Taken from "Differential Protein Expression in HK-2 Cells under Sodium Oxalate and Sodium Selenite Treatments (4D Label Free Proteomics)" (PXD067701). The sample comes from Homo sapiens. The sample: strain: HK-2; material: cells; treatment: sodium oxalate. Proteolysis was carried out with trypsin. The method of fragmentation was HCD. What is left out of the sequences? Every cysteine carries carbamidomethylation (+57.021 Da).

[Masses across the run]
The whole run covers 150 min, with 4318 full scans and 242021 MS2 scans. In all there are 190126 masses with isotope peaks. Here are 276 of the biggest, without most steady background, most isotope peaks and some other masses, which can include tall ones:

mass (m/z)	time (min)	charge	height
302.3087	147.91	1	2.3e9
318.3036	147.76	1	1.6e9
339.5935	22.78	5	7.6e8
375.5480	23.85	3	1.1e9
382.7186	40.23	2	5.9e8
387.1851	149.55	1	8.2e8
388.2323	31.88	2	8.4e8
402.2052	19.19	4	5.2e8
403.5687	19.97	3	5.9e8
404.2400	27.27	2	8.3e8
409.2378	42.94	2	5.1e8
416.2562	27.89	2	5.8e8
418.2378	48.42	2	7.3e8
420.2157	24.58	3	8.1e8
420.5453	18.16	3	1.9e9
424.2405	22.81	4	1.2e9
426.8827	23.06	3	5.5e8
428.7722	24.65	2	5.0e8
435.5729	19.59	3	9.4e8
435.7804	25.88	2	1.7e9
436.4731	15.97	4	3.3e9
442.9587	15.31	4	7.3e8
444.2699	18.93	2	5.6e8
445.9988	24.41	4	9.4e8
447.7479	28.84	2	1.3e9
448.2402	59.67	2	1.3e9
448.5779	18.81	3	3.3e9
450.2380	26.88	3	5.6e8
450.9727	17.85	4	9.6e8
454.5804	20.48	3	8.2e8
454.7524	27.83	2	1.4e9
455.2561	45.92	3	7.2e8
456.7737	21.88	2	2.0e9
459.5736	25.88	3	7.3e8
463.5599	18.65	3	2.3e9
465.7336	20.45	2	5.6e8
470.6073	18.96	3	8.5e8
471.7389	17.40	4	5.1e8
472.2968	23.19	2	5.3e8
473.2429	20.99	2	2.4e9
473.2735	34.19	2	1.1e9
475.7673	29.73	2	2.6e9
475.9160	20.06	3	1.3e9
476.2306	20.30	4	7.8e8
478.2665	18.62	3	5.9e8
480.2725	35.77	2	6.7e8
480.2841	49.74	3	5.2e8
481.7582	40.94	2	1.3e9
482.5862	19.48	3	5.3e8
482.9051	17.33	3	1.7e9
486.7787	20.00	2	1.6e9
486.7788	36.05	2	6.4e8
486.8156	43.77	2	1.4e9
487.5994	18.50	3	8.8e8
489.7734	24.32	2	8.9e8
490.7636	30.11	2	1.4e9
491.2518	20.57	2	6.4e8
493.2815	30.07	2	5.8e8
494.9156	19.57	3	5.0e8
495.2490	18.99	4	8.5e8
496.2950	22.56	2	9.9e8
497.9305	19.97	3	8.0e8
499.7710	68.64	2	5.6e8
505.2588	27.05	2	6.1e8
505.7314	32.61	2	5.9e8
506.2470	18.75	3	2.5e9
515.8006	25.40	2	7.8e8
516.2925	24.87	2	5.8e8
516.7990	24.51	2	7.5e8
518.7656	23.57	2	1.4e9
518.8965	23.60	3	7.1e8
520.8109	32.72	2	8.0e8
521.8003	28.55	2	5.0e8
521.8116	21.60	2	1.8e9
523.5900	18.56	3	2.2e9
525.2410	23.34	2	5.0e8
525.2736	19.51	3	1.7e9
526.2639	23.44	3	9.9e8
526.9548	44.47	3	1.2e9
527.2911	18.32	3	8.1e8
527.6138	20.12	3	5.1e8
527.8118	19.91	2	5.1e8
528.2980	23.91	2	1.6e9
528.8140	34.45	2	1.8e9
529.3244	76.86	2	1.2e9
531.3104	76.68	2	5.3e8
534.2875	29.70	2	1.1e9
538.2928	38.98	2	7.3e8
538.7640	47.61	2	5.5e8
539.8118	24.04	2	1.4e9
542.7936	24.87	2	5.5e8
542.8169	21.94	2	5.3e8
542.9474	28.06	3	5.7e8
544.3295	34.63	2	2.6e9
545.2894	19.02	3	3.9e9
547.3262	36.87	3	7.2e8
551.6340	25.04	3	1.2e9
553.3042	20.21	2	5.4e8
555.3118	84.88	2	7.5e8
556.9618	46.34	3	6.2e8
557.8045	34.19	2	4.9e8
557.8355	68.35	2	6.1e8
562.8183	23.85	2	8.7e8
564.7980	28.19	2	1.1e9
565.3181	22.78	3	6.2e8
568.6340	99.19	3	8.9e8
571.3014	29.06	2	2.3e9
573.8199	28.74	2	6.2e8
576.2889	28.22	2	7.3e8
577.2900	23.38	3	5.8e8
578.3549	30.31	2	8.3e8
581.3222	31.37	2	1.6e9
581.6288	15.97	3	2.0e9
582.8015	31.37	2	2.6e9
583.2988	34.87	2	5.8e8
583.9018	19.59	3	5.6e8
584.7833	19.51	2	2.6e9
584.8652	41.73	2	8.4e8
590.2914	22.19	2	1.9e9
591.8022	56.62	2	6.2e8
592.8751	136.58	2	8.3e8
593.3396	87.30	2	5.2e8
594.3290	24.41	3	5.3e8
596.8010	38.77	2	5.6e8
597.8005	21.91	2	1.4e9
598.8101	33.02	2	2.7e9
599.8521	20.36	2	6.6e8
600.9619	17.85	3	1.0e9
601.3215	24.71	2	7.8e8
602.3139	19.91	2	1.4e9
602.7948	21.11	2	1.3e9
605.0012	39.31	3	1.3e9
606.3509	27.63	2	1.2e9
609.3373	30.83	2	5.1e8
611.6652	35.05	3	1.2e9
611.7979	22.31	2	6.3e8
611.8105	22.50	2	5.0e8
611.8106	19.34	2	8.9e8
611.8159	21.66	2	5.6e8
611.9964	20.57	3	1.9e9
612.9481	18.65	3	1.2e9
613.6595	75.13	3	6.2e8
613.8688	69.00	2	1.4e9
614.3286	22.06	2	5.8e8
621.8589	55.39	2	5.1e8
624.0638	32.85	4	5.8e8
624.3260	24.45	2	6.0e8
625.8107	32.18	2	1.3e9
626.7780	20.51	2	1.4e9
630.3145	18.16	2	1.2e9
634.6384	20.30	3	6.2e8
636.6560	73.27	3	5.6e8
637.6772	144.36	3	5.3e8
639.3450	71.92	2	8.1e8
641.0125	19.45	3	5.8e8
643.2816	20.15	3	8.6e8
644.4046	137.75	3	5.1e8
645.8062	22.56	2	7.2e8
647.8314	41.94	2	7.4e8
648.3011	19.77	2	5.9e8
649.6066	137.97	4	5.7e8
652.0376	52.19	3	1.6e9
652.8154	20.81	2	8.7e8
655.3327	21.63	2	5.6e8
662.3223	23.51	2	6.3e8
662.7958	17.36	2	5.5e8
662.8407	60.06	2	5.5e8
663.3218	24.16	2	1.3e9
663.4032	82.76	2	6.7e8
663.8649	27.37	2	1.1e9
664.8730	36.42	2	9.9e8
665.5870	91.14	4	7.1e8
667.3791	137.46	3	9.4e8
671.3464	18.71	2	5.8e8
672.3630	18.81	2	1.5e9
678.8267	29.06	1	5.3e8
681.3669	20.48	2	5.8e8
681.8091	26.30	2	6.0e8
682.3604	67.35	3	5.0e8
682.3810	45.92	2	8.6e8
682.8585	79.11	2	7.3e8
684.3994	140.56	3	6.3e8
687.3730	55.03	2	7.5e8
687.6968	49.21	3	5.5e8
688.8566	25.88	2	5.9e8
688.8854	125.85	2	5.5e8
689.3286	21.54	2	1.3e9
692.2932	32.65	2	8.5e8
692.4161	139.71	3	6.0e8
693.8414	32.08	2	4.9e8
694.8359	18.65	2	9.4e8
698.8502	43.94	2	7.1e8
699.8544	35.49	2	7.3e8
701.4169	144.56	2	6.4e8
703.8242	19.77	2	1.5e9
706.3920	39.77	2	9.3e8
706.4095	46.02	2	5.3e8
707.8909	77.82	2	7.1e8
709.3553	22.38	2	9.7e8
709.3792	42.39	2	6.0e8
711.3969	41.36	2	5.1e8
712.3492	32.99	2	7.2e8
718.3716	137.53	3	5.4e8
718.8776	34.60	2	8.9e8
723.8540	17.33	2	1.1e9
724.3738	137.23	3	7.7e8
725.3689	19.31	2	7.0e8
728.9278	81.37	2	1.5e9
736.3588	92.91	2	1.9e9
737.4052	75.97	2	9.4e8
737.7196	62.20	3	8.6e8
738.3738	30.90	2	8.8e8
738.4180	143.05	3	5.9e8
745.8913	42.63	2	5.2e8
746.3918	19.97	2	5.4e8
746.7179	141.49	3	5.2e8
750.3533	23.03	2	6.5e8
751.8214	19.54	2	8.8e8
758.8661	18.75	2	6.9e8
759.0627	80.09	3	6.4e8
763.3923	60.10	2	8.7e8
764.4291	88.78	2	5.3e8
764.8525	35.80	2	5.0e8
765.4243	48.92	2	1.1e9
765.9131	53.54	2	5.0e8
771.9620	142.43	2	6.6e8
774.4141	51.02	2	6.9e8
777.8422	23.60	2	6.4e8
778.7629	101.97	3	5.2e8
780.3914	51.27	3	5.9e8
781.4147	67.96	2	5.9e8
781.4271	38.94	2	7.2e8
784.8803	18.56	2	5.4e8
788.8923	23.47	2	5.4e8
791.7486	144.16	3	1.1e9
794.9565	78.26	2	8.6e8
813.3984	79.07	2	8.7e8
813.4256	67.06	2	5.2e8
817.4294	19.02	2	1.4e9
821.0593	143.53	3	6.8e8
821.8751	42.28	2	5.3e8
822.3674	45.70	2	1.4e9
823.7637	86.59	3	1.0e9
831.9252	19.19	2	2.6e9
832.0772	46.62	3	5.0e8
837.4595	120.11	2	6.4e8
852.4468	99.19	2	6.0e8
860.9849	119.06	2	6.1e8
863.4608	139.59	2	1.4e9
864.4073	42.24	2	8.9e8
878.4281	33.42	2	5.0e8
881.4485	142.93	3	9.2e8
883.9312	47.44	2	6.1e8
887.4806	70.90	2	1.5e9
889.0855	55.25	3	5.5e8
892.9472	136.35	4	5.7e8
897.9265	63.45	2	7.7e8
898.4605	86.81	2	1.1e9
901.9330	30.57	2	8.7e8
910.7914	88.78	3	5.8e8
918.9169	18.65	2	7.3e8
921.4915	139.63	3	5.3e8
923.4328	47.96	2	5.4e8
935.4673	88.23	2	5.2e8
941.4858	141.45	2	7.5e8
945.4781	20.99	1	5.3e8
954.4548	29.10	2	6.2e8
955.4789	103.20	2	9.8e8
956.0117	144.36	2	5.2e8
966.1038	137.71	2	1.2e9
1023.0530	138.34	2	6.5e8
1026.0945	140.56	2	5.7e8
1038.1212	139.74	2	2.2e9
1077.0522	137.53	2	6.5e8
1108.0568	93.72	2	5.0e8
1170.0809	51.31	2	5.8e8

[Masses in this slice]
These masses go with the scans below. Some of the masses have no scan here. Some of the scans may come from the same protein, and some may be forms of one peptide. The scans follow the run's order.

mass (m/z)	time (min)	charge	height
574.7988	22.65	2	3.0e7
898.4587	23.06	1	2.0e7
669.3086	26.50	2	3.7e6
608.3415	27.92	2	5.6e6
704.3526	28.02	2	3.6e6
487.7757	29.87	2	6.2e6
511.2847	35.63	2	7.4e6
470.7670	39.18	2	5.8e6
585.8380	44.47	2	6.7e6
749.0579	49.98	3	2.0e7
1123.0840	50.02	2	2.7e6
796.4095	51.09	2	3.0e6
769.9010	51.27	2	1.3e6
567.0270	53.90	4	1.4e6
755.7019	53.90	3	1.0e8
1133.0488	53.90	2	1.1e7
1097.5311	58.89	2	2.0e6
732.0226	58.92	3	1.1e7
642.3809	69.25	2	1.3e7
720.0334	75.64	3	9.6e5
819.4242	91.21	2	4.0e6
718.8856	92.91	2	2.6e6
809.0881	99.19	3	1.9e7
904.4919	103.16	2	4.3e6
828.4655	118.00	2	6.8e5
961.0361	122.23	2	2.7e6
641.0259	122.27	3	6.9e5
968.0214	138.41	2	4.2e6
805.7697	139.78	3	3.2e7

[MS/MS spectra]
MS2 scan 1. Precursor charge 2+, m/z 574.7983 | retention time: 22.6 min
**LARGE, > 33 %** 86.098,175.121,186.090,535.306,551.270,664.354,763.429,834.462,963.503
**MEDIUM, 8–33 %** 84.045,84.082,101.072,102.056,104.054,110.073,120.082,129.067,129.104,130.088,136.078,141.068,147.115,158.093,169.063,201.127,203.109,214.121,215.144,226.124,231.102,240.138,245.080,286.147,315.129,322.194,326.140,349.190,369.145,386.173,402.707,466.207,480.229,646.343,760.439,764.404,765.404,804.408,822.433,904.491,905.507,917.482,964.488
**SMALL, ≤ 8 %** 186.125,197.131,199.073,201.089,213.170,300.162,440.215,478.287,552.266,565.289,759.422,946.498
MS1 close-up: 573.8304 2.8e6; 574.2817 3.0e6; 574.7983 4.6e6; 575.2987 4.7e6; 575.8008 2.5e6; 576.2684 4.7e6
Assignments:
m/z 84.045: E-H2O immonium
m/z 86.098: L/I immonium
m/z 101.072: Q immonium
m/z 102.056: E immonium
m/z 104.054: M immonium
m/z 158.093: a(2)
m/z 169.063: b(2)-NH3
m/z 175.121: y(1)
m/z 186.090: b(2)
m/z 201.089: internal EA
m/z 300.162: internal EAV
m/z 349.190: y(3)
m/z 369.145: b(4)-NH3
m/z 386.173: b(4)
m/z 480.229: y(4)
m/z 551.270: y(5)
m/z 646.343: y(6)-H2O
m/z 664.354: y(6)
m/z 763.429: y(7)
m/z 834.462: y(8)
m/z 963.503: y(9)
Peptide: GQEAVLAMSSR (high, 99%)

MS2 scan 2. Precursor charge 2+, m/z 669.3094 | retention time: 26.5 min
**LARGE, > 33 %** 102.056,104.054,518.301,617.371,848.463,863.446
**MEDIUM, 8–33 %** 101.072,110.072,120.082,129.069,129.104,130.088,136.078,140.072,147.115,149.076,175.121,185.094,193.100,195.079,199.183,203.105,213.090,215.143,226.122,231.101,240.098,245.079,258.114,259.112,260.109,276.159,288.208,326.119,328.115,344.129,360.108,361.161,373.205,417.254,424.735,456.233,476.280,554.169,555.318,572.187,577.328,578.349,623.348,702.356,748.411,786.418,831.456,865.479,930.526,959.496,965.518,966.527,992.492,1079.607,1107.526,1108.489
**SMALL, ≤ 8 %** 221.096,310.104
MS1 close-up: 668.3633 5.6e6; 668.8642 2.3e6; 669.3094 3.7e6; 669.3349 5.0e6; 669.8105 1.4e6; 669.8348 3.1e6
Assignments:
m/z 102.056: a(1)
m/z 104.054: M immonium
m/z 175.121: y(1)
m/z 203.105: a(2)
m/z 213.090: b(2)-H2O
m/z 231.101: b(2)
m/z 288.208: y(2)
m/z 328.115: b(3)-H2O
m/z 360.108: internal DED
m/z 417.254: y(3)
m/z 518.301: y(4)
m/z 572.187: b(5)-H2O
m/z 617.371: y(5)
m/z 748.411: y(6)
m/z 863.446: y(7)
m/z 992.492: y(8)
m/z 1107.526: y(9)
Peptide: ETDEDMVTEIR (high, 99%)

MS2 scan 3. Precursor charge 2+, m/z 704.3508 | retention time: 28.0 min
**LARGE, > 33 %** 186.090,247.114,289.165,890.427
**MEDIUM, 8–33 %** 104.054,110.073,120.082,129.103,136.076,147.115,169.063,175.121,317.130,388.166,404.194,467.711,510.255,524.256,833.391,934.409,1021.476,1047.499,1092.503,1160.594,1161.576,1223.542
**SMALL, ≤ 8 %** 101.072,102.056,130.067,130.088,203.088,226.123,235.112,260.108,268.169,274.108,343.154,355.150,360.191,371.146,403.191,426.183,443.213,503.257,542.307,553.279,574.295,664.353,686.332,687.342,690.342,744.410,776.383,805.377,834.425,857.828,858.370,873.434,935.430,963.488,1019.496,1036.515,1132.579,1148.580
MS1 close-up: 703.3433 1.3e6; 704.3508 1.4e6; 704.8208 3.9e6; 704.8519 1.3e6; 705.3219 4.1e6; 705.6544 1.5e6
Compared with scan 1, this peptide measures about 259.11 Da heavier. Recurring here: scan 1's y(1), y(6) and y(9).
Assignments:
m/z 101.072: Q immonium
m/z 102.056: E immonium
m/z 104.054: M immonium
m/z 175.121: y(1)
m/z 260.108: b(2)
m/z 317.130: b(3)
m/z 664.353: y(6)
m/z 963.488: y(9)
m/z 1148.580: y(11)
Peptide: MQGQEAVLAMSSR (fairly high, 90%)

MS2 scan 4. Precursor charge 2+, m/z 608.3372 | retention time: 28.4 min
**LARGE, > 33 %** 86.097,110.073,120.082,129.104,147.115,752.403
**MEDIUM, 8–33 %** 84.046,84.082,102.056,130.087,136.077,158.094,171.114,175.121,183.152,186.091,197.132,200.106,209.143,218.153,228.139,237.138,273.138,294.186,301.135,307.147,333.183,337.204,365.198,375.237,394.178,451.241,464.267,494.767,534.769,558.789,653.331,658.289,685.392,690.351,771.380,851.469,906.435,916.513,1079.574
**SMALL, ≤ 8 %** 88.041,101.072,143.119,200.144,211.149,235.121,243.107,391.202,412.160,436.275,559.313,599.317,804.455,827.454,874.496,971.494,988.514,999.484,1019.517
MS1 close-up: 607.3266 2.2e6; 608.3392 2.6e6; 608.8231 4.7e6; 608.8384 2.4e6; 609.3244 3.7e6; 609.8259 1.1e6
Assignments:
m/z 86.097: L/I immonium
m/z 88.041: D immonium
m/z 110.073: H immonium
m/z 136.077: Y immonium
m/z 158.094: y(1)-NH3
m/z 175.121: y(1)
m/z 200.144: a(3)
m/z 228.139: b(3)
m/z 337.204: a(4)
m/z 365.198: b(4)
m/z 375.237: y(3)
m/z 464.267: b(5)
m/z 494.767: y(8)^2
m/z 599.317: precursor-H2O^2
m/z 653.331: y(5)
m/z 752.403: y(6)
m/z 851.469: y(7)
m/z 971.494: y(8)-NH3
m/z 988.514: y(8)
Peptide: GGIHVVYDLSR (high, 99%)

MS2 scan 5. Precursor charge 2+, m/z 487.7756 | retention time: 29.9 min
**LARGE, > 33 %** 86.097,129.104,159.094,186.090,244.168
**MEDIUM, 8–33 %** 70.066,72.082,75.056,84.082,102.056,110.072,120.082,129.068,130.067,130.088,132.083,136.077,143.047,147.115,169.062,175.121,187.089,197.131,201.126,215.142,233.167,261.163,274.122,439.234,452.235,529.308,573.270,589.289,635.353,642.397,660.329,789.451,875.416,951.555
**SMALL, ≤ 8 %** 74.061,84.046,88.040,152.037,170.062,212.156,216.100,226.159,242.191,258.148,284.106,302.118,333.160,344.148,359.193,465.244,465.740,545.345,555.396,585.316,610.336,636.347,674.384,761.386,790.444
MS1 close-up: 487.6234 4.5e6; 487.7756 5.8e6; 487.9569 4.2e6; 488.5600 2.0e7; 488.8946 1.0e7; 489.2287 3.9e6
Assignments:
m/z 70.066: P immonium
m/z 72.082: V immonium
m/z 84.046: Q-NH3 immonium
m/z 84.082: K-NH3 immonium
m/z 86.097: L/I immonium
m/z 88.040: D immonium
m/z 120.082: F immonium
m/z 129.104: y(1)-H2O
m/z 130.088: y(1)-NH3
m/z 147.115: y(1)
m/z 169.062: b(2)-NH3
m/z 186.090: b(2)
m/z 226.159: y(2)-H2O
m/z 244.168: y(2)
m/z 333.160: b(3)
m/z 359.193: y(3)
m/z 529.308: y(5)
m/z 642.397: y(6)
m/z 789.451: y(7)
Peptide: GQFLAVDPK (high, 99%)

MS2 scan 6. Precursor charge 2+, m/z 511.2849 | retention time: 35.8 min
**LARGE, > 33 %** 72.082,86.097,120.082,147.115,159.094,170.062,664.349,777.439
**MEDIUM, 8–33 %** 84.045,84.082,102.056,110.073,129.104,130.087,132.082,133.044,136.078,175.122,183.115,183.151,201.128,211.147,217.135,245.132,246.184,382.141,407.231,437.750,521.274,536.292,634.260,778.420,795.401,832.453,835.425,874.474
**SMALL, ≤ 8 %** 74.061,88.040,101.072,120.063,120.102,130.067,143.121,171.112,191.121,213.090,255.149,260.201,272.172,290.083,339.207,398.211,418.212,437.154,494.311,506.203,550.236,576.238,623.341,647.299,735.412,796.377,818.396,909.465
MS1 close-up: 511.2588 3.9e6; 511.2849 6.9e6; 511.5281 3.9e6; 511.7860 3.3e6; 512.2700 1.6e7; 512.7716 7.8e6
Assignments:
m/z 74.061: T immonium
m/z 84.045: Q-NH3 immonium
m/z 86.097: L/I immonium
m/z 101.072: Q immonium
m/z 120.082: F immonium
m/z 136.078: Y immonium
m/z 175.122: y(1)
m/z 217.135: a(2)
m/z 245.132: b(2)
m/z 255.149: y(2)-NH3
m/z 272.172: y(2)
m/z 339.207: internal PLQ
m/z 437.750: y(7)^2
m/z 536.292: y(4)
m/z 664.349: y(5)
m/z 777.439: y(6)
Peptide: FPLQYTPR (high, 99%)

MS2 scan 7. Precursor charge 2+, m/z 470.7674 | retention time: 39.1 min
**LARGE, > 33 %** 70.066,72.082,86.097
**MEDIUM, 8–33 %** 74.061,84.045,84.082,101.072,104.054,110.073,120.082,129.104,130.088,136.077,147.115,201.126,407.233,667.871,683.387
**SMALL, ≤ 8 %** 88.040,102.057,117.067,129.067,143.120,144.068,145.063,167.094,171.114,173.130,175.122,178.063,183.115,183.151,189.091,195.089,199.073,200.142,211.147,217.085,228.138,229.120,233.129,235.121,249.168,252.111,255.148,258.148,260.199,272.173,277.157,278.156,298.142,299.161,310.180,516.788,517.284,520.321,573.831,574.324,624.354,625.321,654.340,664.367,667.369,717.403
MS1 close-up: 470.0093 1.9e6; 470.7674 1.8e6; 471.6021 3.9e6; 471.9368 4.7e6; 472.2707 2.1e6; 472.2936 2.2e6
Assignments:
m/z 70.066: P immonium
m/z 84.082: K-NH3 immonium
m/z 86.097: L/I immonium
m/z 117.067: a(2)
m/z 129.104: y(1)-H2O
m/z 130.088: y(1)-NH3
m/z 136.077: Y immonium
m/z 145.063: b(2)
m/z 147.115: y(1)
m/z 258.148: b(3)
m/z 310.180: y(2)
m/z 407.233: y(3)
m/z 520.321: y(4)
m/z 683.387: y(5)
Peptide: SGLYLPYK (high, 99%)

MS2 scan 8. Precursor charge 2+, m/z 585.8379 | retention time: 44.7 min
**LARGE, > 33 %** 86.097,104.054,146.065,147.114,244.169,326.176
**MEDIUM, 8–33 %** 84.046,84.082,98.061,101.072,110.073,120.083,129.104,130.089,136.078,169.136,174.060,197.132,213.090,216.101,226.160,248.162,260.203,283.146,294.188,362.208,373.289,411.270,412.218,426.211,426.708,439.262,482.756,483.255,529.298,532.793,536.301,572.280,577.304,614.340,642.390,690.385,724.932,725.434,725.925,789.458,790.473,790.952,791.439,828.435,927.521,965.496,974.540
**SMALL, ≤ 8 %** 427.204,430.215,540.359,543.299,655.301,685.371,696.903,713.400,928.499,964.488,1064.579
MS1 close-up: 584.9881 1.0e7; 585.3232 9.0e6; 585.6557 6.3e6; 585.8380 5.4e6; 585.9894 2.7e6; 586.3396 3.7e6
Against scan 5, this peptide measures about 196.12 Da heavier. Recurring here: that scan's y(1), y(2), y(5), y(6) and y(7).
Assignments:
m/z 84.046: Q-NH3 immonium
m/z 84.082: K-NH3 immonium
m/z 86.097: L/I immonium
m/z 101.072: Q immonium
m/z 120.083: F immonium
m/z 129.104: y(1)-H2O
m/z 130.089: y(1)-NH3
m/z 147.114: y(1)
m/z 169.136: a(2)
m/z 197.132: b(2)
m/z 226.160: a(3)
m/z 244.169: y(2)
m/z 430.215: internal PGQF
m/z 529.298: y(5)
m/z 536.301: y(10)^2
m/z 543.299: internal PGQFL
m/z 614.340: internal PGQFLA
m/z 642.390: y(6)
m/z 713.400: b(7)
m/z 789.458: y(7)
m/z 974.540: y(9)
Peptide: VPGQFLAVDPK (high, 99%)

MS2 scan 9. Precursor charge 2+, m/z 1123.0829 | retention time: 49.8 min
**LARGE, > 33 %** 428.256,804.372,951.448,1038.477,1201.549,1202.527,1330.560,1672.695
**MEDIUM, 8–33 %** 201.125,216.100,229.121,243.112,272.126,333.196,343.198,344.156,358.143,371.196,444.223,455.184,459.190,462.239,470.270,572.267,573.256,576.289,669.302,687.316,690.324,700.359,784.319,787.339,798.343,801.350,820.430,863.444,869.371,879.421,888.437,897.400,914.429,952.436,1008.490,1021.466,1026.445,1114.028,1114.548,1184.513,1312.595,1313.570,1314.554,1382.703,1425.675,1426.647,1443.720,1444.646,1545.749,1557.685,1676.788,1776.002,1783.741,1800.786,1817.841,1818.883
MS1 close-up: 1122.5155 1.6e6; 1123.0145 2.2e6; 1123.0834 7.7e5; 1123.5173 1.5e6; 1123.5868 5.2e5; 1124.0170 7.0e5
Assignments:
m/z 272.126: b(3)
m/z 343.198: a(4)
m/z 371.196: b(4)
m/z 428.256: y(4)
m/z 470.270: b(5)
m/z 700.359: y(7)
m/z 820.430: b(9)
m/z 879.421: y(17)-H2O^2
m/z 888.437: y(17)^2
m/z 1114.548: precursor-NH3^2
m/z 1382.703: b(14)
m/z 1425.675: y(13)
m/z 1545.749: b(15)
m/z 1676.788: y(16)
Peptide: GVDVVVGGHSNTFLYTGNPPSK (fairly high, 90%)

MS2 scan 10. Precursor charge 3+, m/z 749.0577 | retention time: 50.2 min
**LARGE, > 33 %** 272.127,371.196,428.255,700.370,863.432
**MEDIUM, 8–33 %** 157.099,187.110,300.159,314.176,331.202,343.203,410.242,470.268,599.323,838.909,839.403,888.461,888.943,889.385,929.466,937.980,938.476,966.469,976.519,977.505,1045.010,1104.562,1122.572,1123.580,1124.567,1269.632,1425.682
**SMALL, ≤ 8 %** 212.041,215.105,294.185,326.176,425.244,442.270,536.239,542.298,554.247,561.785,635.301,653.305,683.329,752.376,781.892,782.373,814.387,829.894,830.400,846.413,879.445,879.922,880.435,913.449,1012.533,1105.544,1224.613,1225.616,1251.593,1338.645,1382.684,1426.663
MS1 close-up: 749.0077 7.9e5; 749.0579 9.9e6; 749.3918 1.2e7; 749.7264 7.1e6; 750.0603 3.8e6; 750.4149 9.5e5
The same neutral mass as scan 9, at another charge and at about the same time. The peaks in common include scan 9's b(3), b(4), b(5), b(14), y(4), y(7) and y(13).
Assignments:
m/z 157.099: b(2)
m/z 187.110: internal VD-CO
m/z 215.105: internal VD
m/z 272.127: b(3)
m/z 300.159: y(6)^2
m/z 314.176: y(3)-NH3
m/z 331.202: y(3)
m/z 343.203: a(4)
m/z 371.196: b(4)
m/z 410.242: y(4)-H2O
m/z 428.255: y(4)
m/z 442.270: a(5)
m/z 470.268: b(5)
m/z 542.298: y(5)
m/z 561.785: b(12)^2
m/z 599.323: y(6)
m/z 683.329: y(7)-NH3
m/z 700.370: y(7)
m/z 781.892: y(14)^2
m/z 829.894: y(16)-H2O^2
m/z 830.400: y(16)-NH3^2
m/z 838.909: y(16)^2
m/z 839.403: y(16)^2 iso1
m/z 846.413: y(8)-NH3
m/z 863.432: y(8)
m/z 879.445: y(17)-H2O^2
m/z 879.922: y(17)-NH3^2
m/z 888.461: y(17)^2
m/z 929.466: y(18)-NH3^2
m/z 937.980: y(18)^2
m/z 938.476: y(18)^2 iso1
m/z 976.519: y(9)
m/z 1045.010: y(20)^2
m/z 1104.562: b(12)-H2O
m/z 1105.544: b(12)-NH3
m/z 1122.572: b(12)
m/z 1123.580: y(10)
m/z 1224.613: y(11)
m/z 1225.616: y(11) iso1
m/z 1251.593: b(13)-H2O
m/z 1269.632: b(13)
m/z 1382.684: b(14)
m/z 1425.682: y(13)
Peptide: GVDVVVGGHSNTFLYTGNPPSK (high, 99%)

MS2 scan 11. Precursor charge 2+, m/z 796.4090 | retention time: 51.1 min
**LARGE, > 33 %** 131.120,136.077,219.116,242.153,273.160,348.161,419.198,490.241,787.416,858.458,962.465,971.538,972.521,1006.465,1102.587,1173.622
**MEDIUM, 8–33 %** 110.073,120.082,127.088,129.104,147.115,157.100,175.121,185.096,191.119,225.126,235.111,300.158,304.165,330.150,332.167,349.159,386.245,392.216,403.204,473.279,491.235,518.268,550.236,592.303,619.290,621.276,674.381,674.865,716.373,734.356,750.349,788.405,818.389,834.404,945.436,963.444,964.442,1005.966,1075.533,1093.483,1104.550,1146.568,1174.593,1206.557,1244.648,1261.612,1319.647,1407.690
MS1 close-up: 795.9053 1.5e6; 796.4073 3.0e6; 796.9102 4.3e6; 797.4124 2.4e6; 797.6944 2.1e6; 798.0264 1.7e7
Assignments:
m/z 136.077: Y immonium
m/z 157.100: a(2)
m/z 175.121: y(1)
m/z 185.096: b(2)
m/z 330.150: b(3)-H2O
m/z 332.167: internal PYA
m/z 348.161: b(3)
m/z 403.204: internal PYAA
m/z 419.198: b(4)
m/z 473.279: y(4)
m/z 490.241: b(5)
m/z 621.276: b(6)
m/z 716.373: y(6)
m/z 734.356: b(7)
m/z 787.416: y(7)
m/z 858.458: y(8)
m/z 971.538: y(9)
m/z 1102.587: y(10)
m/z 1173.622: y(11)
m/z 1244.648: y(12)
m/z 1407.690: y(13)
Peptide: SPYAAMLAAQDVAQR (high, 99%)

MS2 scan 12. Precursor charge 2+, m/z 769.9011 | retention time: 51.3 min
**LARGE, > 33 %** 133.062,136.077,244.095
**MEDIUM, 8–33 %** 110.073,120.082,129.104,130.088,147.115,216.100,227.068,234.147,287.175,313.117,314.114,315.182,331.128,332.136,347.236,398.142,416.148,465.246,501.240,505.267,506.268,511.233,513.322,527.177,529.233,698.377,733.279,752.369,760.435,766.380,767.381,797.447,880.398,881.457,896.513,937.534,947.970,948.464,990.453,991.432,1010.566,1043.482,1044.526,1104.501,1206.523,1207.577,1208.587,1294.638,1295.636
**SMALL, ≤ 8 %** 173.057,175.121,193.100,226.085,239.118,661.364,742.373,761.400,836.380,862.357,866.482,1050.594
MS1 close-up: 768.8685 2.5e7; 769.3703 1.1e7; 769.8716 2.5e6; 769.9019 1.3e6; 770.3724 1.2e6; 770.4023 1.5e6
Assignments:
m/z 129.104: y(1)-H2O
m/z 130.088: y(1)-NH3
m/z 136.077: Y immonium
m/z 147.115: y(1)
m/z 173.057: b(2)
m/z 234.147: y(2)
m/z 347.236: y(3)
m/z 398.142: b(4)-H2O
m/z 416.148: b(4)
m/z 501.240: a(5)
m/z 529.233: b(5)
m/z 698.377: y(6)
m/z 797.447: y(7)
m/z 896.513: y(8)
m/z 1010.566: y(9)
Peptide: GDQDINVVSTYISK (high, 99%)

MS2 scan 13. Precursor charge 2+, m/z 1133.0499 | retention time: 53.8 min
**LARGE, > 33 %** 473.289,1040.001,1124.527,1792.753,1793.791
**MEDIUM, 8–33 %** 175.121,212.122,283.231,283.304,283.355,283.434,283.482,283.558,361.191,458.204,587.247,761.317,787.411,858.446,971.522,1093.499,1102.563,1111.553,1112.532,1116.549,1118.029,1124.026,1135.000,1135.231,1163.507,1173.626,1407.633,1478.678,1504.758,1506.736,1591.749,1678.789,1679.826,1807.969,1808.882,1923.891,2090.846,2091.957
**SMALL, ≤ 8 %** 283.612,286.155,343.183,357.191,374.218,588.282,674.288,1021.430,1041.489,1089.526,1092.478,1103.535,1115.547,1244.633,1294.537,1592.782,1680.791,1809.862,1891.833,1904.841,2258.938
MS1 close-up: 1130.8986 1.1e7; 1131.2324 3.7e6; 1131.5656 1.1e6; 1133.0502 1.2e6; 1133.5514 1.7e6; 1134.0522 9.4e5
Relative to scan 11, the neutral mass is about 673.28 Da heavier. Recurring here: scan 11's y(1), y(4), y(7), y(8), y(9), y(10), y(11) and y(12). Moved by the same mass: that scan's b(3) to 1021.430 (b(9) here), b(4) to 1092.478 (b(10) here), b(5) to 1163.507 (b(11) here), b(6) to 1294.537 (b(12) here), b(7) to 1407.633 (b(13) here).
Assignments:
m/z 175.121: y(1)
m/z 286.155: y(2)-NH3
m/z 357.191: y(3)-NH3
m/z 374.218: y(3)
m/z 458.204: b(4)
m/z 473.289: y(4)
m/z 587.247: b(5)
m/z 674.288: b(6)
m/z 761.317: b(7)
m/z 787.411: y(7)
m/z 858.446: y(8)
m/z 971.522: y(9)
m/z 1021.430: b(9)
m/z 1040.001: y(19)^2
m/z 1092.478: b(10)
m/z 1102.563: y(10)
m/z 1124.026: precursor-H2O^2
m/z 1124.527: precursor-NH3^2
m/z 1163.507: b(11)
m/z 1173.626: y(11)
m/z 1244.633: y(12)
m/z 1294.537: b(12)
m/z 1407.633: b(13)
m/z 1478.678: b(14)
m/z 1504.758: y(14)
m/z 1678.789: y(16)
m/z 1792.753: b(17)
m/z 1891.833: b(18)
Peptide: ADRDESSPYAAMLAAQDVAQR (high, 99%)

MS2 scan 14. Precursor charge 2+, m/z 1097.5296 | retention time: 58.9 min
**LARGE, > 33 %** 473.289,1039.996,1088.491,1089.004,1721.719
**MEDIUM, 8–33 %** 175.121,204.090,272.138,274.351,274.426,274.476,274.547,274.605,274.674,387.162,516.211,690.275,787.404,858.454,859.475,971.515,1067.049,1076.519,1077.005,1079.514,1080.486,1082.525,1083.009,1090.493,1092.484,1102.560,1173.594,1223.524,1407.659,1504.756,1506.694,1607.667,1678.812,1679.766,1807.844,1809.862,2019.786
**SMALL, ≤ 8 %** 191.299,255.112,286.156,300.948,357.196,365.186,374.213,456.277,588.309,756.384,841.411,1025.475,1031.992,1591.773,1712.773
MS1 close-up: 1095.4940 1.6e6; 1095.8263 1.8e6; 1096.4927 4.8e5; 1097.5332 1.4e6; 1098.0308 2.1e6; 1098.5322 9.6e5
Compared with scan 13, the neutral mass is about 71.04 Da lighter. Recurring here: scan 13's y(4), y(7), y(8), y(9), y(10), y(14), y(16) and y(19)^2. Shifted by that mass: scan 13's b(4) to 387.162 (b(3) here), b(5) to 516.211 (b(4) here), b(7) to 690.275 (b(6) here), b(12) to 1223.524 (b(11) here), b(17) to 1721.719 (b(16) here).
Assignments:
m/z 175.121: y(1)
m/z 255.112: b(2)-NH3
m/z 272.138: b(2)
m/z 286.156: y(2)-NH3
m/z 374.213: y(3)
m/z 387.162: b(3)
m/z 473.289: y(4)
m/z 516.211: b(4)
m/z 588.309: y(5)
m/z 690.275: b(6)
m/z 787.404: y(7)
m/z 841.411: y(8)-NH3
m/z 858.454: y(8)
m/z 971.515: y(9)
m/z 1039.996: y(19)^2
m/z 1088.491: precursor-H2O^2
m/z 1089.004: precursor-NH3^2
m/z 1102.560: y(10)
m/z 1173.594: y(11)
m/z 1223.524: b(11)
m/z 1504.756: y(14)
m/z 1591.773: y(15)
m/z 1678.812: y(16)
m/z 1721.719: b(16)
m/z 1807.844: y(17)
Peptide: DRDESSPYAAMLAAQDVAQR (high, 99%)

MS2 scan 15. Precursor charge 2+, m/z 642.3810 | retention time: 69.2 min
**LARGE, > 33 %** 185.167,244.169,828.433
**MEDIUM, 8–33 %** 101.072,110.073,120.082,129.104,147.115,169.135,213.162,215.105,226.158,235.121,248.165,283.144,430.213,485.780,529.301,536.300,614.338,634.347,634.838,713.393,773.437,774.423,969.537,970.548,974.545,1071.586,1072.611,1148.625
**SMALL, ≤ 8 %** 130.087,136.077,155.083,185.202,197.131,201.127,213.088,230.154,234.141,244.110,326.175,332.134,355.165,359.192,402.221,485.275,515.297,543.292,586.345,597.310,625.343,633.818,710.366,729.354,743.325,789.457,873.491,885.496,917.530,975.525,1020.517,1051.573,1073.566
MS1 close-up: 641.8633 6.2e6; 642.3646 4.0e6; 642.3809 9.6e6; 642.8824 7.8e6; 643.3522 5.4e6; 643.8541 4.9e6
Against scan 8, the neutral mass is about 113.09 Da heavier. Recurring here: that scan's y(1), y(2), y(5), y(7), y(9) and y(10)^2.
Assignments:
m/z 101.072: Q immonium
m/z 120.082: F immonium
m/z 129.104: y(1)-H2O
m/z 130.087: y(1)-NH3
m/z 147.115: y(1)
m/z 185.167: a(2)
m/z 213.162: b(2)
m/z 226.158: y(2)-H2O
m/z 244.169: y(2)
m/z 283.144: internal PGQ
m/z 359.192: y(3)
m/z 430.213: internal PGQF
m/z 529.301: y(5)
m/z 536.300: y(10)^2
m/z 614.338: internal PGQFLA
m/z 625.343: b(6)-NH3
m/z 789.457: y(7)
m/z 917.530: y(8)
m/z 974.545: y(9)
m/z 1071.586: y(10)
Peptide: IVPGQFLAVDPK (high, 99%)

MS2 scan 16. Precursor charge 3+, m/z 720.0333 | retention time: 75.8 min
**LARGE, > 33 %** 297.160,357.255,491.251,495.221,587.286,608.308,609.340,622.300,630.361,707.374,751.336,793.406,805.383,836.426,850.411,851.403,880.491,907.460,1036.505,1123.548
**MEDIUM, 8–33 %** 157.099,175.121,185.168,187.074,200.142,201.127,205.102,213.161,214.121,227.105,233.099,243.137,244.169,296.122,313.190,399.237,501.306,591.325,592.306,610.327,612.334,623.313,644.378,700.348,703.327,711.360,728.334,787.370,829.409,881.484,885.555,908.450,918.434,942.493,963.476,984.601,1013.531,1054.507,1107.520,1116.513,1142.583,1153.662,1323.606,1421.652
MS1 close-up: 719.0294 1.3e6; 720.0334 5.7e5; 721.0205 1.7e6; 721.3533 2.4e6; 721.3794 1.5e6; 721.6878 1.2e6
Assignments:
m/z 313.190: b(3)
m/z 491.251: y(5)
m/z 591.325: b(6)-H2O
m/z 592.306: b(6)-NH3
m/z 609.340: b(6)
m/z 622.300: y(6)
m/z 751.336: y(7)
m/z 850.411: y(8)
Peptide: QALPAQPESLCIVEMGGTEK (fairly high, 90%)

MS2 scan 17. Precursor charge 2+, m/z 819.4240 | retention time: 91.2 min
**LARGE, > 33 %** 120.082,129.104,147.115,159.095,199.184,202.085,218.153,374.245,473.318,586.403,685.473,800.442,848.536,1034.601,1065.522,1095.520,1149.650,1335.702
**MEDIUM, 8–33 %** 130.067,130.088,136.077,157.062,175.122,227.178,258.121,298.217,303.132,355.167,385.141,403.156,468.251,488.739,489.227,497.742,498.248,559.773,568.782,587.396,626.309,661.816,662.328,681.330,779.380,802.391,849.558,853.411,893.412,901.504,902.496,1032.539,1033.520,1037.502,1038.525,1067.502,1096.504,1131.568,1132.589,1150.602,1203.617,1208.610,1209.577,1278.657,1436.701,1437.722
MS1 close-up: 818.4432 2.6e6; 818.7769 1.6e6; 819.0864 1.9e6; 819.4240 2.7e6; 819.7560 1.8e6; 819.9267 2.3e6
Assignments:
m/z 129.104: y(1)-H2O
m/z 130.088: y(1)-NH3
m/z 136.077: Y immonium
m/z 147.115: y(1)
m/z 159.095: W immonium
m/z 202.085: b(2)
m/z 218.153: y(2)
m/z 303.132: b(3)
m/z 374.245: y(4)
m/z 473.318: y(5)
m/z 586.403: y(6)
m/z 685.473: y(7)
m/z 848.536: y(8)
m/z 1034.601: y(9)
m/z 1132.589: y(10)-NH3
m/z 1149.650: y(10)
m/z 1278.657: y(11)
m/z 1335.702: y(12)
Peptide: SNTGEDWYVLVGVAK (high, 99%)

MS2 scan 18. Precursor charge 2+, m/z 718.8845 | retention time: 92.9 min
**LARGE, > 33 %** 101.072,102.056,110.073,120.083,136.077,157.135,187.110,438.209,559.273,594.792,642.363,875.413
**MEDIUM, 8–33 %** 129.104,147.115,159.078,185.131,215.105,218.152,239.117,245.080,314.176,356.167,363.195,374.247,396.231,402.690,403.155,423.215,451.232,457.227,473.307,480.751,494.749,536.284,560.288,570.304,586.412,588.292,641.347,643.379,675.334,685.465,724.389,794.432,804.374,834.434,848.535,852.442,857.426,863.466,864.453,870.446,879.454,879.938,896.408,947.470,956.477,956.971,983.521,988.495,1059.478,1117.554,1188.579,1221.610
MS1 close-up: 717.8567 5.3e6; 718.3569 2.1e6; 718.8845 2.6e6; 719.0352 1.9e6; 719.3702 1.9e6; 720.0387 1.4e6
Compared with scan 17, the neutral mass is about 201.08 Da lighter. The peaks in common include that scan's y(1), y(2), y(4), y(5), y(7) and y(8).
Assignments:
m/z 102.056: E immonium
m/z 129.104: y(1)-H2O
m/z 136.077: Y immonium
m/z 147.115: y(1)
m/z 159.078: b(2)
m/z 218.152: y(2)
m/z 374.247: y(4)
m/z 403.155: b(4)
m/z 473.307: y(5)
m/z 685.465: y(7)
m/z 848.535: y(8)
Peptide: TGEDWYVLVGVAK (fairly high, 90%)

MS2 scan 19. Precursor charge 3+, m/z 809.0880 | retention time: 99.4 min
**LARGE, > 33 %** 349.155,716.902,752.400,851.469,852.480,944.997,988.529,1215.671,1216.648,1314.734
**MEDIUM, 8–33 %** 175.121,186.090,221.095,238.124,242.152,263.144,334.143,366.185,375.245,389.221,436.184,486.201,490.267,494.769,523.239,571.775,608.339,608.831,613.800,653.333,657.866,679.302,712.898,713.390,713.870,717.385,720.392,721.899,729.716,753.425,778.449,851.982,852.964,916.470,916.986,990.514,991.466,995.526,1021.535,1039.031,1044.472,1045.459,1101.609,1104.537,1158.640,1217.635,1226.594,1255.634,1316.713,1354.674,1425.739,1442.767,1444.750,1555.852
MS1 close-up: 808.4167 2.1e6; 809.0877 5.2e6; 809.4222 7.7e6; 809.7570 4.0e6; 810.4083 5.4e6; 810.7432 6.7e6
Relative to scan 4, this peptide measures about 1209.58 Da heavier. The peaks in common include scan 4's y(1), y(3), y(5), y(6), y(7), y(8) and y(8)^2.
Assignments:
m/z 175.121: y(1)
m/z 186.090: internal GQ
m/z 221.095: b(2)
m/z 242.152: internal LQ
m/z 263.144: internal VY
m/z 334.143: internal GEF
m/z 349.155: b(3)
m/z 375.245: y(3)
m/z 389.221: internal FLQ
m/z 436.184: b(4)
m/z 490.267: y(4)
m/z 494.769: y(8)^2
m/z 608.339: y(11)^2
m/z 653.333: y(5)
m/z 657.866: y(12)^2
m/z 712.898: y(13)-H2O^2
m/z 713.390: y(13)-NH3^2
m/z 721.899: y(13)^2
m/z 752.400: y(6)
m/z 778.449: y(14)^2
m/z 851.469: y(7)
m/z 851.982: y(15)^2
m/z 852.480: y(15)^2 iso1
m/z 944.997: y(17)^2
m/z 988.529: y(8)
m/z 995.526: y(18)^2
m/z 1039.031: y(19)^2
m/z 1101.609: y(9)
m/z 1158.640: y(10)
m/z 1215.671: y(11)
m/z 1314.734: y(12)
m/z 1425.739: y(13)-NH3
m/z 1442.767: y(13)
m/z 1555.852: y(14)
Peptide: YGQSTGEFLQVGGIHVVYDLSR (high, 99%)

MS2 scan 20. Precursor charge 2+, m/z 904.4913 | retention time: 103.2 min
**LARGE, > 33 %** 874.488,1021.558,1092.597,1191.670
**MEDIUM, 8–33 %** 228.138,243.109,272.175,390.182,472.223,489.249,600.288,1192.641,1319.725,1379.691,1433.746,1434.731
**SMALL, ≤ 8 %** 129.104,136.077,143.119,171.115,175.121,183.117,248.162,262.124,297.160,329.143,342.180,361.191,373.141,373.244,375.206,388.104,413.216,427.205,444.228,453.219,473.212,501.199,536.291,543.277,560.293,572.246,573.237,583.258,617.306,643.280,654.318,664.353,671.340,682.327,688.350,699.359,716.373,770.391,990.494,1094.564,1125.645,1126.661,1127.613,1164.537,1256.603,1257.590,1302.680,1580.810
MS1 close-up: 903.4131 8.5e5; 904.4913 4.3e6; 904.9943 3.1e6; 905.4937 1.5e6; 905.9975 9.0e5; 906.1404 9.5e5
Compared with scan 6, this peptide measures about 786.41 Da heavier. The peaks in common include that scan's y(1), y(2), y(4) and y(5).
Assignments:
m/z 136.077: Y immonium
m/z 143.119: internal AV-CO
m/z 171.115: internal AV
m/z 175.121: y(1)
m/z 228.138: b(3)
m/z 243.109: internal NQ
m/z 262.124: internal FN
m/z 272.175: y(2)
m/z 342.180: internal NQV
m/z 361.191: internal VFN
m/z 375.206: b(4)
m/z 390.182: internal FNQ
m/z 413.216: internal NQVA
m/z 472.223: b(5)-NH3
m/z 489.249: b(5)
m/z 536.291: y(4)
m/z 600.288: b(6)-NH3
m/z 617.306: b(6)
m/z 664.353: y(5)
m/z 699.359: b(7)-NH3
m/z 716.373: b(7)
m/z 770.391: b(8)-NH3
m/z 874.488: y(7)
m/z 1021.558: y(8)
m/z 1092.597: y(9)
m/z 1127.613: b(11)-NH3
m/z 1191.670: y(10)
m/z 1302.680: y(11)-NH3
m/z 1319.725: y(11)
m/z 1433.746: y(12)
m/z 1580.810: y(13)
Peptide: GAVFNQVAFPLQYTPR (high, 99%)

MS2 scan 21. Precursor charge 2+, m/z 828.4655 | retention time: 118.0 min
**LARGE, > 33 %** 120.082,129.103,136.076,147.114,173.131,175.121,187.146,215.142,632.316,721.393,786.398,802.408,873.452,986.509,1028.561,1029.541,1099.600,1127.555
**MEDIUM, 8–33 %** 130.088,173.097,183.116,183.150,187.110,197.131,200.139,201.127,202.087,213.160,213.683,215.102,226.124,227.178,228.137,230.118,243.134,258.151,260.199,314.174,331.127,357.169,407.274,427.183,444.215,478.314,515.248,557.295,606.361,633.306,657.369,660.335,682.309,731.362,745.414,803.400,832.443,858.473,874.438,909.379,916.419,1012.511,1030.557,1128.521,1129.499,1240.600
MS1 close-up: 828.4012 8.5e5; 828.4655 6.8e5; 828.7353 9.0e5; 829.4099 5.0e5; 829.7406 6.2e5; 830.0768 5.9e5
Assignments:
m/z 175.121: y(1)
m/z 202.087: b(2)
m/z 331.127: b(3)
m/z 427.183: b(4)-NH3
m/z 444.215: b(4)
m/z 557.295: b(5)
m/z 660.335: y(6)
m/z 731.362: y(7)
m/z 802.408: y(8)
m/z 873.452: y(9)
m/z 986.509: y(10)
m/z 1099.600: y(11)
Peptide: SNELLLLAAAGEGLER (high, 99%)

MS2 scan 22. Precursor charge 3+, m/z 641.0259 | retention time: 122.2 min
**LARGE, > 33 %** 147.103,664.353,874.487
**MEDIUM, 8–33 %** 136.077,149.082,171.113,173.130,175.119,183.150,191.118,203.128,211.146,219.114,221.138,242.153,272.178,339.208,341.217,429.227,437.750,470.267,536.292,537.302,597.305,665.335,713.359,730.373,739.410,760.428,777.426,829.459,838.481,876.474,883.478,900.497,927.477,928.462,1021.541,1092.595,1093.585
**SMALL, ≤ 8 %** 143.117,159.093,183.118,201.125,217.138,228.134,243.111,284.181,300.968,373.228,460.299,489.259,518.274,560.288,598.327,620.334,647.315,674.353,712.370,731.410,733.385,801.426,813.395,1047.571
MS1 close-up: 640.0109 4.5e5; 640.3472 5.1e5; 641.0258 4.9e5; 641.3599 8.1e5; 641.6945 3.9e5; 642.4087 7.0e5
Relative to scan 20, the neutral mass is about 113.09 Da heavier. The peaks in common include scan 20's y(1), y(2), y(4), y(5), y(7), y(8) and y(9). Shifted by that mass: scan 20's b(3) to 341.217 (b(4) here), b(7) to 829.459 (b(8) here).
Assignments:
m/z 136.077: Y immonium
m/z 143.117: a(2)
m/z 171.113: b(2)
m/z 175.119: y(1)
m/z 183.150: internal PL-CO
m/z 191.118: internal AF-CO
m/z 211.146: internal PL
m/z 219.114: internal AF
m/z 228.134: internal QV
m/z 242.153: b(3)
m/z 243.111: internal NQ
m/z 272.178: y(2)
m/z 341.217: b(4)
m/z 373.228: y(3)
m/z 429.227: y(7)-NH3^2
m/z 437.750: y(7)^2
m/z 518.274: y(4)-H2O
m/z 536.292: y(4)
m/z 647.315: y(5)-NH3
m/z 664.353: y(5)
m/z 712.370: b(7)-H2O
m/z 713.359: b(7)-NH3
m/z 777.426: y(6)
m/z 829.459: b(8)
m/z 874.487: y(7)
m/z 883.478: b(9)-NH3
m/z 900.497: b(9)
m/z 1021.541: y(8)
m/z 1047.571: b(10)
m/z 1092.595: y(9)
Peptide: LGAVFNQVAFPLQYTPR (high, 99%)

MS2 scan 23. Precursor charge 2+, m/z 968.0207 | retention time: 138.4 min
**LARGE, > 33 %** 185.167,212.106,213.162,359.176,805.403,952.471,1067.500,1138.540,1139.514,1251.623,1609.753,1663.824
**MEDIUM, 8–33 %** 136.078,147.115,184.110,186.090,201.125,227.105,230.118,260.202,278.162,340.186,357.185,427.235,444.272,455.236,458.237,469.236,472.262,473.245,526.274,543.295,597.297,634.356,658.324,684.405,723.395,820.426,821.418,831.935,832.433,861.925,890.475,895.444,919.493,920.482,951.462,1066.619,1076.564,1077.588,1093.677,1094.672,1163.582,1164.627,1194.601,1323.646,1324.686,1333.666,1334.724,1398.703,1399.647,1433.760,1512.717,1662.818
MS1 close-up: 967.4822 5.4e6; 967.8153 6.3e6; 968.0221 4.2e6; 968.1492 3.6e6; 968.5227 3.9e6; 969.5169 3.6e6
Assignments:
m/z 147.115: y(1)
m/z 184.110: internal PN-CO
m/z 185.167: a(2)
m/z 212.106: internal PN
m/z 213.162: b(2)
m/z 260.202: y(2)
m/z 357.185: internal LAN(+0.98)G
m/z 359.176: internal PNF
m/z 472.262: internal LPNF
m/z 658.324: internal PNFLAN(+0.98)
m/z 684.405: b(6)
m/z 723.395: y(6)
m/z 805.403: y(15)^2
m/z 820.426: y(7)-H2O
m/z 861.925: y(16)^2
m/z 895.444: y(8)
m/z 952.471: y(9)
m/z 1067.500: y(10)
m/z 1138.540: y(11)
m/z 1251.623: y(12)
m/z 1398.703: b(14)-H2O
m/z 1512.717: y(14)
Peptide: VILPNFLAN(+0.98)GGDGFQMIK (high, 99%)

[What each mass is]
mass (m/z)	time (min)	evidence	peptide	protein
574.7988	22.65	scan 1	GQEAVLAMSSR	SF3B3
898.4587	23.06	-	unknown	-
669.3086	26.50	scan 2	ETDEDMVTEIR	SF3B3
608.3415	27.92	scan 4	GGIHVVYDLSR	NT5E
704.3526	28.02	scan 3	MQGQEAVLAMSSR	SF3B3
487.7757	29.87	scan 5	GQFLAVDPK	SF3B3
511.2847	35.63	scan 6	FPLQYTPR	SF3B3
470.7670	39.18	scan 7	SGLYLPYK	NT5E
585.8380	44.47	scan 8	VPGQFLAVDPK	SF3B3
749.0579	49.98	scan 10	GVDVVVGGHSNTFLYTGNPPSK	NT5E
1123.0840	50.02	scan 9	GVDVVVGGHSNTFLYTGNPPSK	NT5E
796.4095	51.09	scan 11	SPYAAMLAAQDVAQR	RPS14
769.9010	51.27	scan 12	GDQDINVVSTYISK	NT5E
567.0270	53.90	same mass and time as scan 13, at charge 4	ADRDESSPYAAMLAAQDVAQR	RPS14
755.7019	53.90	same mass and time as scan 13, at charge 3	ADRDESSPYAAMLAAQDVAQR	RPS14
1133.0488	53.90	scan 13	ADRDESSPYAAMLAAQDVAQR	RPS14
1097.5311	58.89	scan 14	DRDESSPYAAMLAAQDVAQR	RPS14
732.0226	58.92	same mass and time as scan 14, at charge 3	DRDESSPYAAMLAAQDVAQR	RPS14
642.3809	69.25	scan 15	IVPGQFLAVDPK	SF3B3
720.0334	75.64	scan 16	QALPAQPESLCIVEMGGTEK	SF3B3
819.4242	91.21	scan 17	SNTGEDWYVLVGVAK	SF3B3
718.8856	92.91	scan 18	TGEDWYVLVGVAK	SF3B3
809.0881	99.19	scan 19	YGQSTGEFLQVGGIHVVYDLSR	NT5E
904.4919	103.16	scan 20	GAVFNQVAFPLQYTPR	SF3B3
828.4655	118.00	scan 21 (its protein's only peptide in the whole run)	SNELLLLAAAGEGLER	C2orf69 (rests on one peptide)
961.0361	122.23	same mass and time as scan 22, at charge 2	LGAVFNQVAFPLQYTPR	SF3B3
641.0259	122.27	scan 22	LGAVFNQVAFPLQYTPR	SF3B3
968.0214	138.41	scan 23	VILPNFLAN(+0.98)GGDGFQMIK	NT5E
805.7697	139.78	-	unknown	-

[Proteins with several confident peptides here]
- Scans 1, 2, 3, 5, 6, 8, 15, 16, 17, 18, 20 and 22: 12 peptides of Splicing factor 3B subunit 3 (SF3B3, Q15393). These scans cover residues 115-126, 316-326, 631-650, 706-718, 770-786 and 897-911 of its 1217 residues.
- Scans 4, 7, 9, 10, 12, 19 and 23: 6 peptides of 5'-nucleotidase (NT5E, P21589). These scans cover residues 155-162, 235-256, 442-463, 495-512 and 521-534 of its 574 residues.
- Scans 11, 13 and 14: 3 peptides of Small ribosomal subunit protein uS11 (RPS14, P62263). These scans cover residues 64-84 of its 151 residues.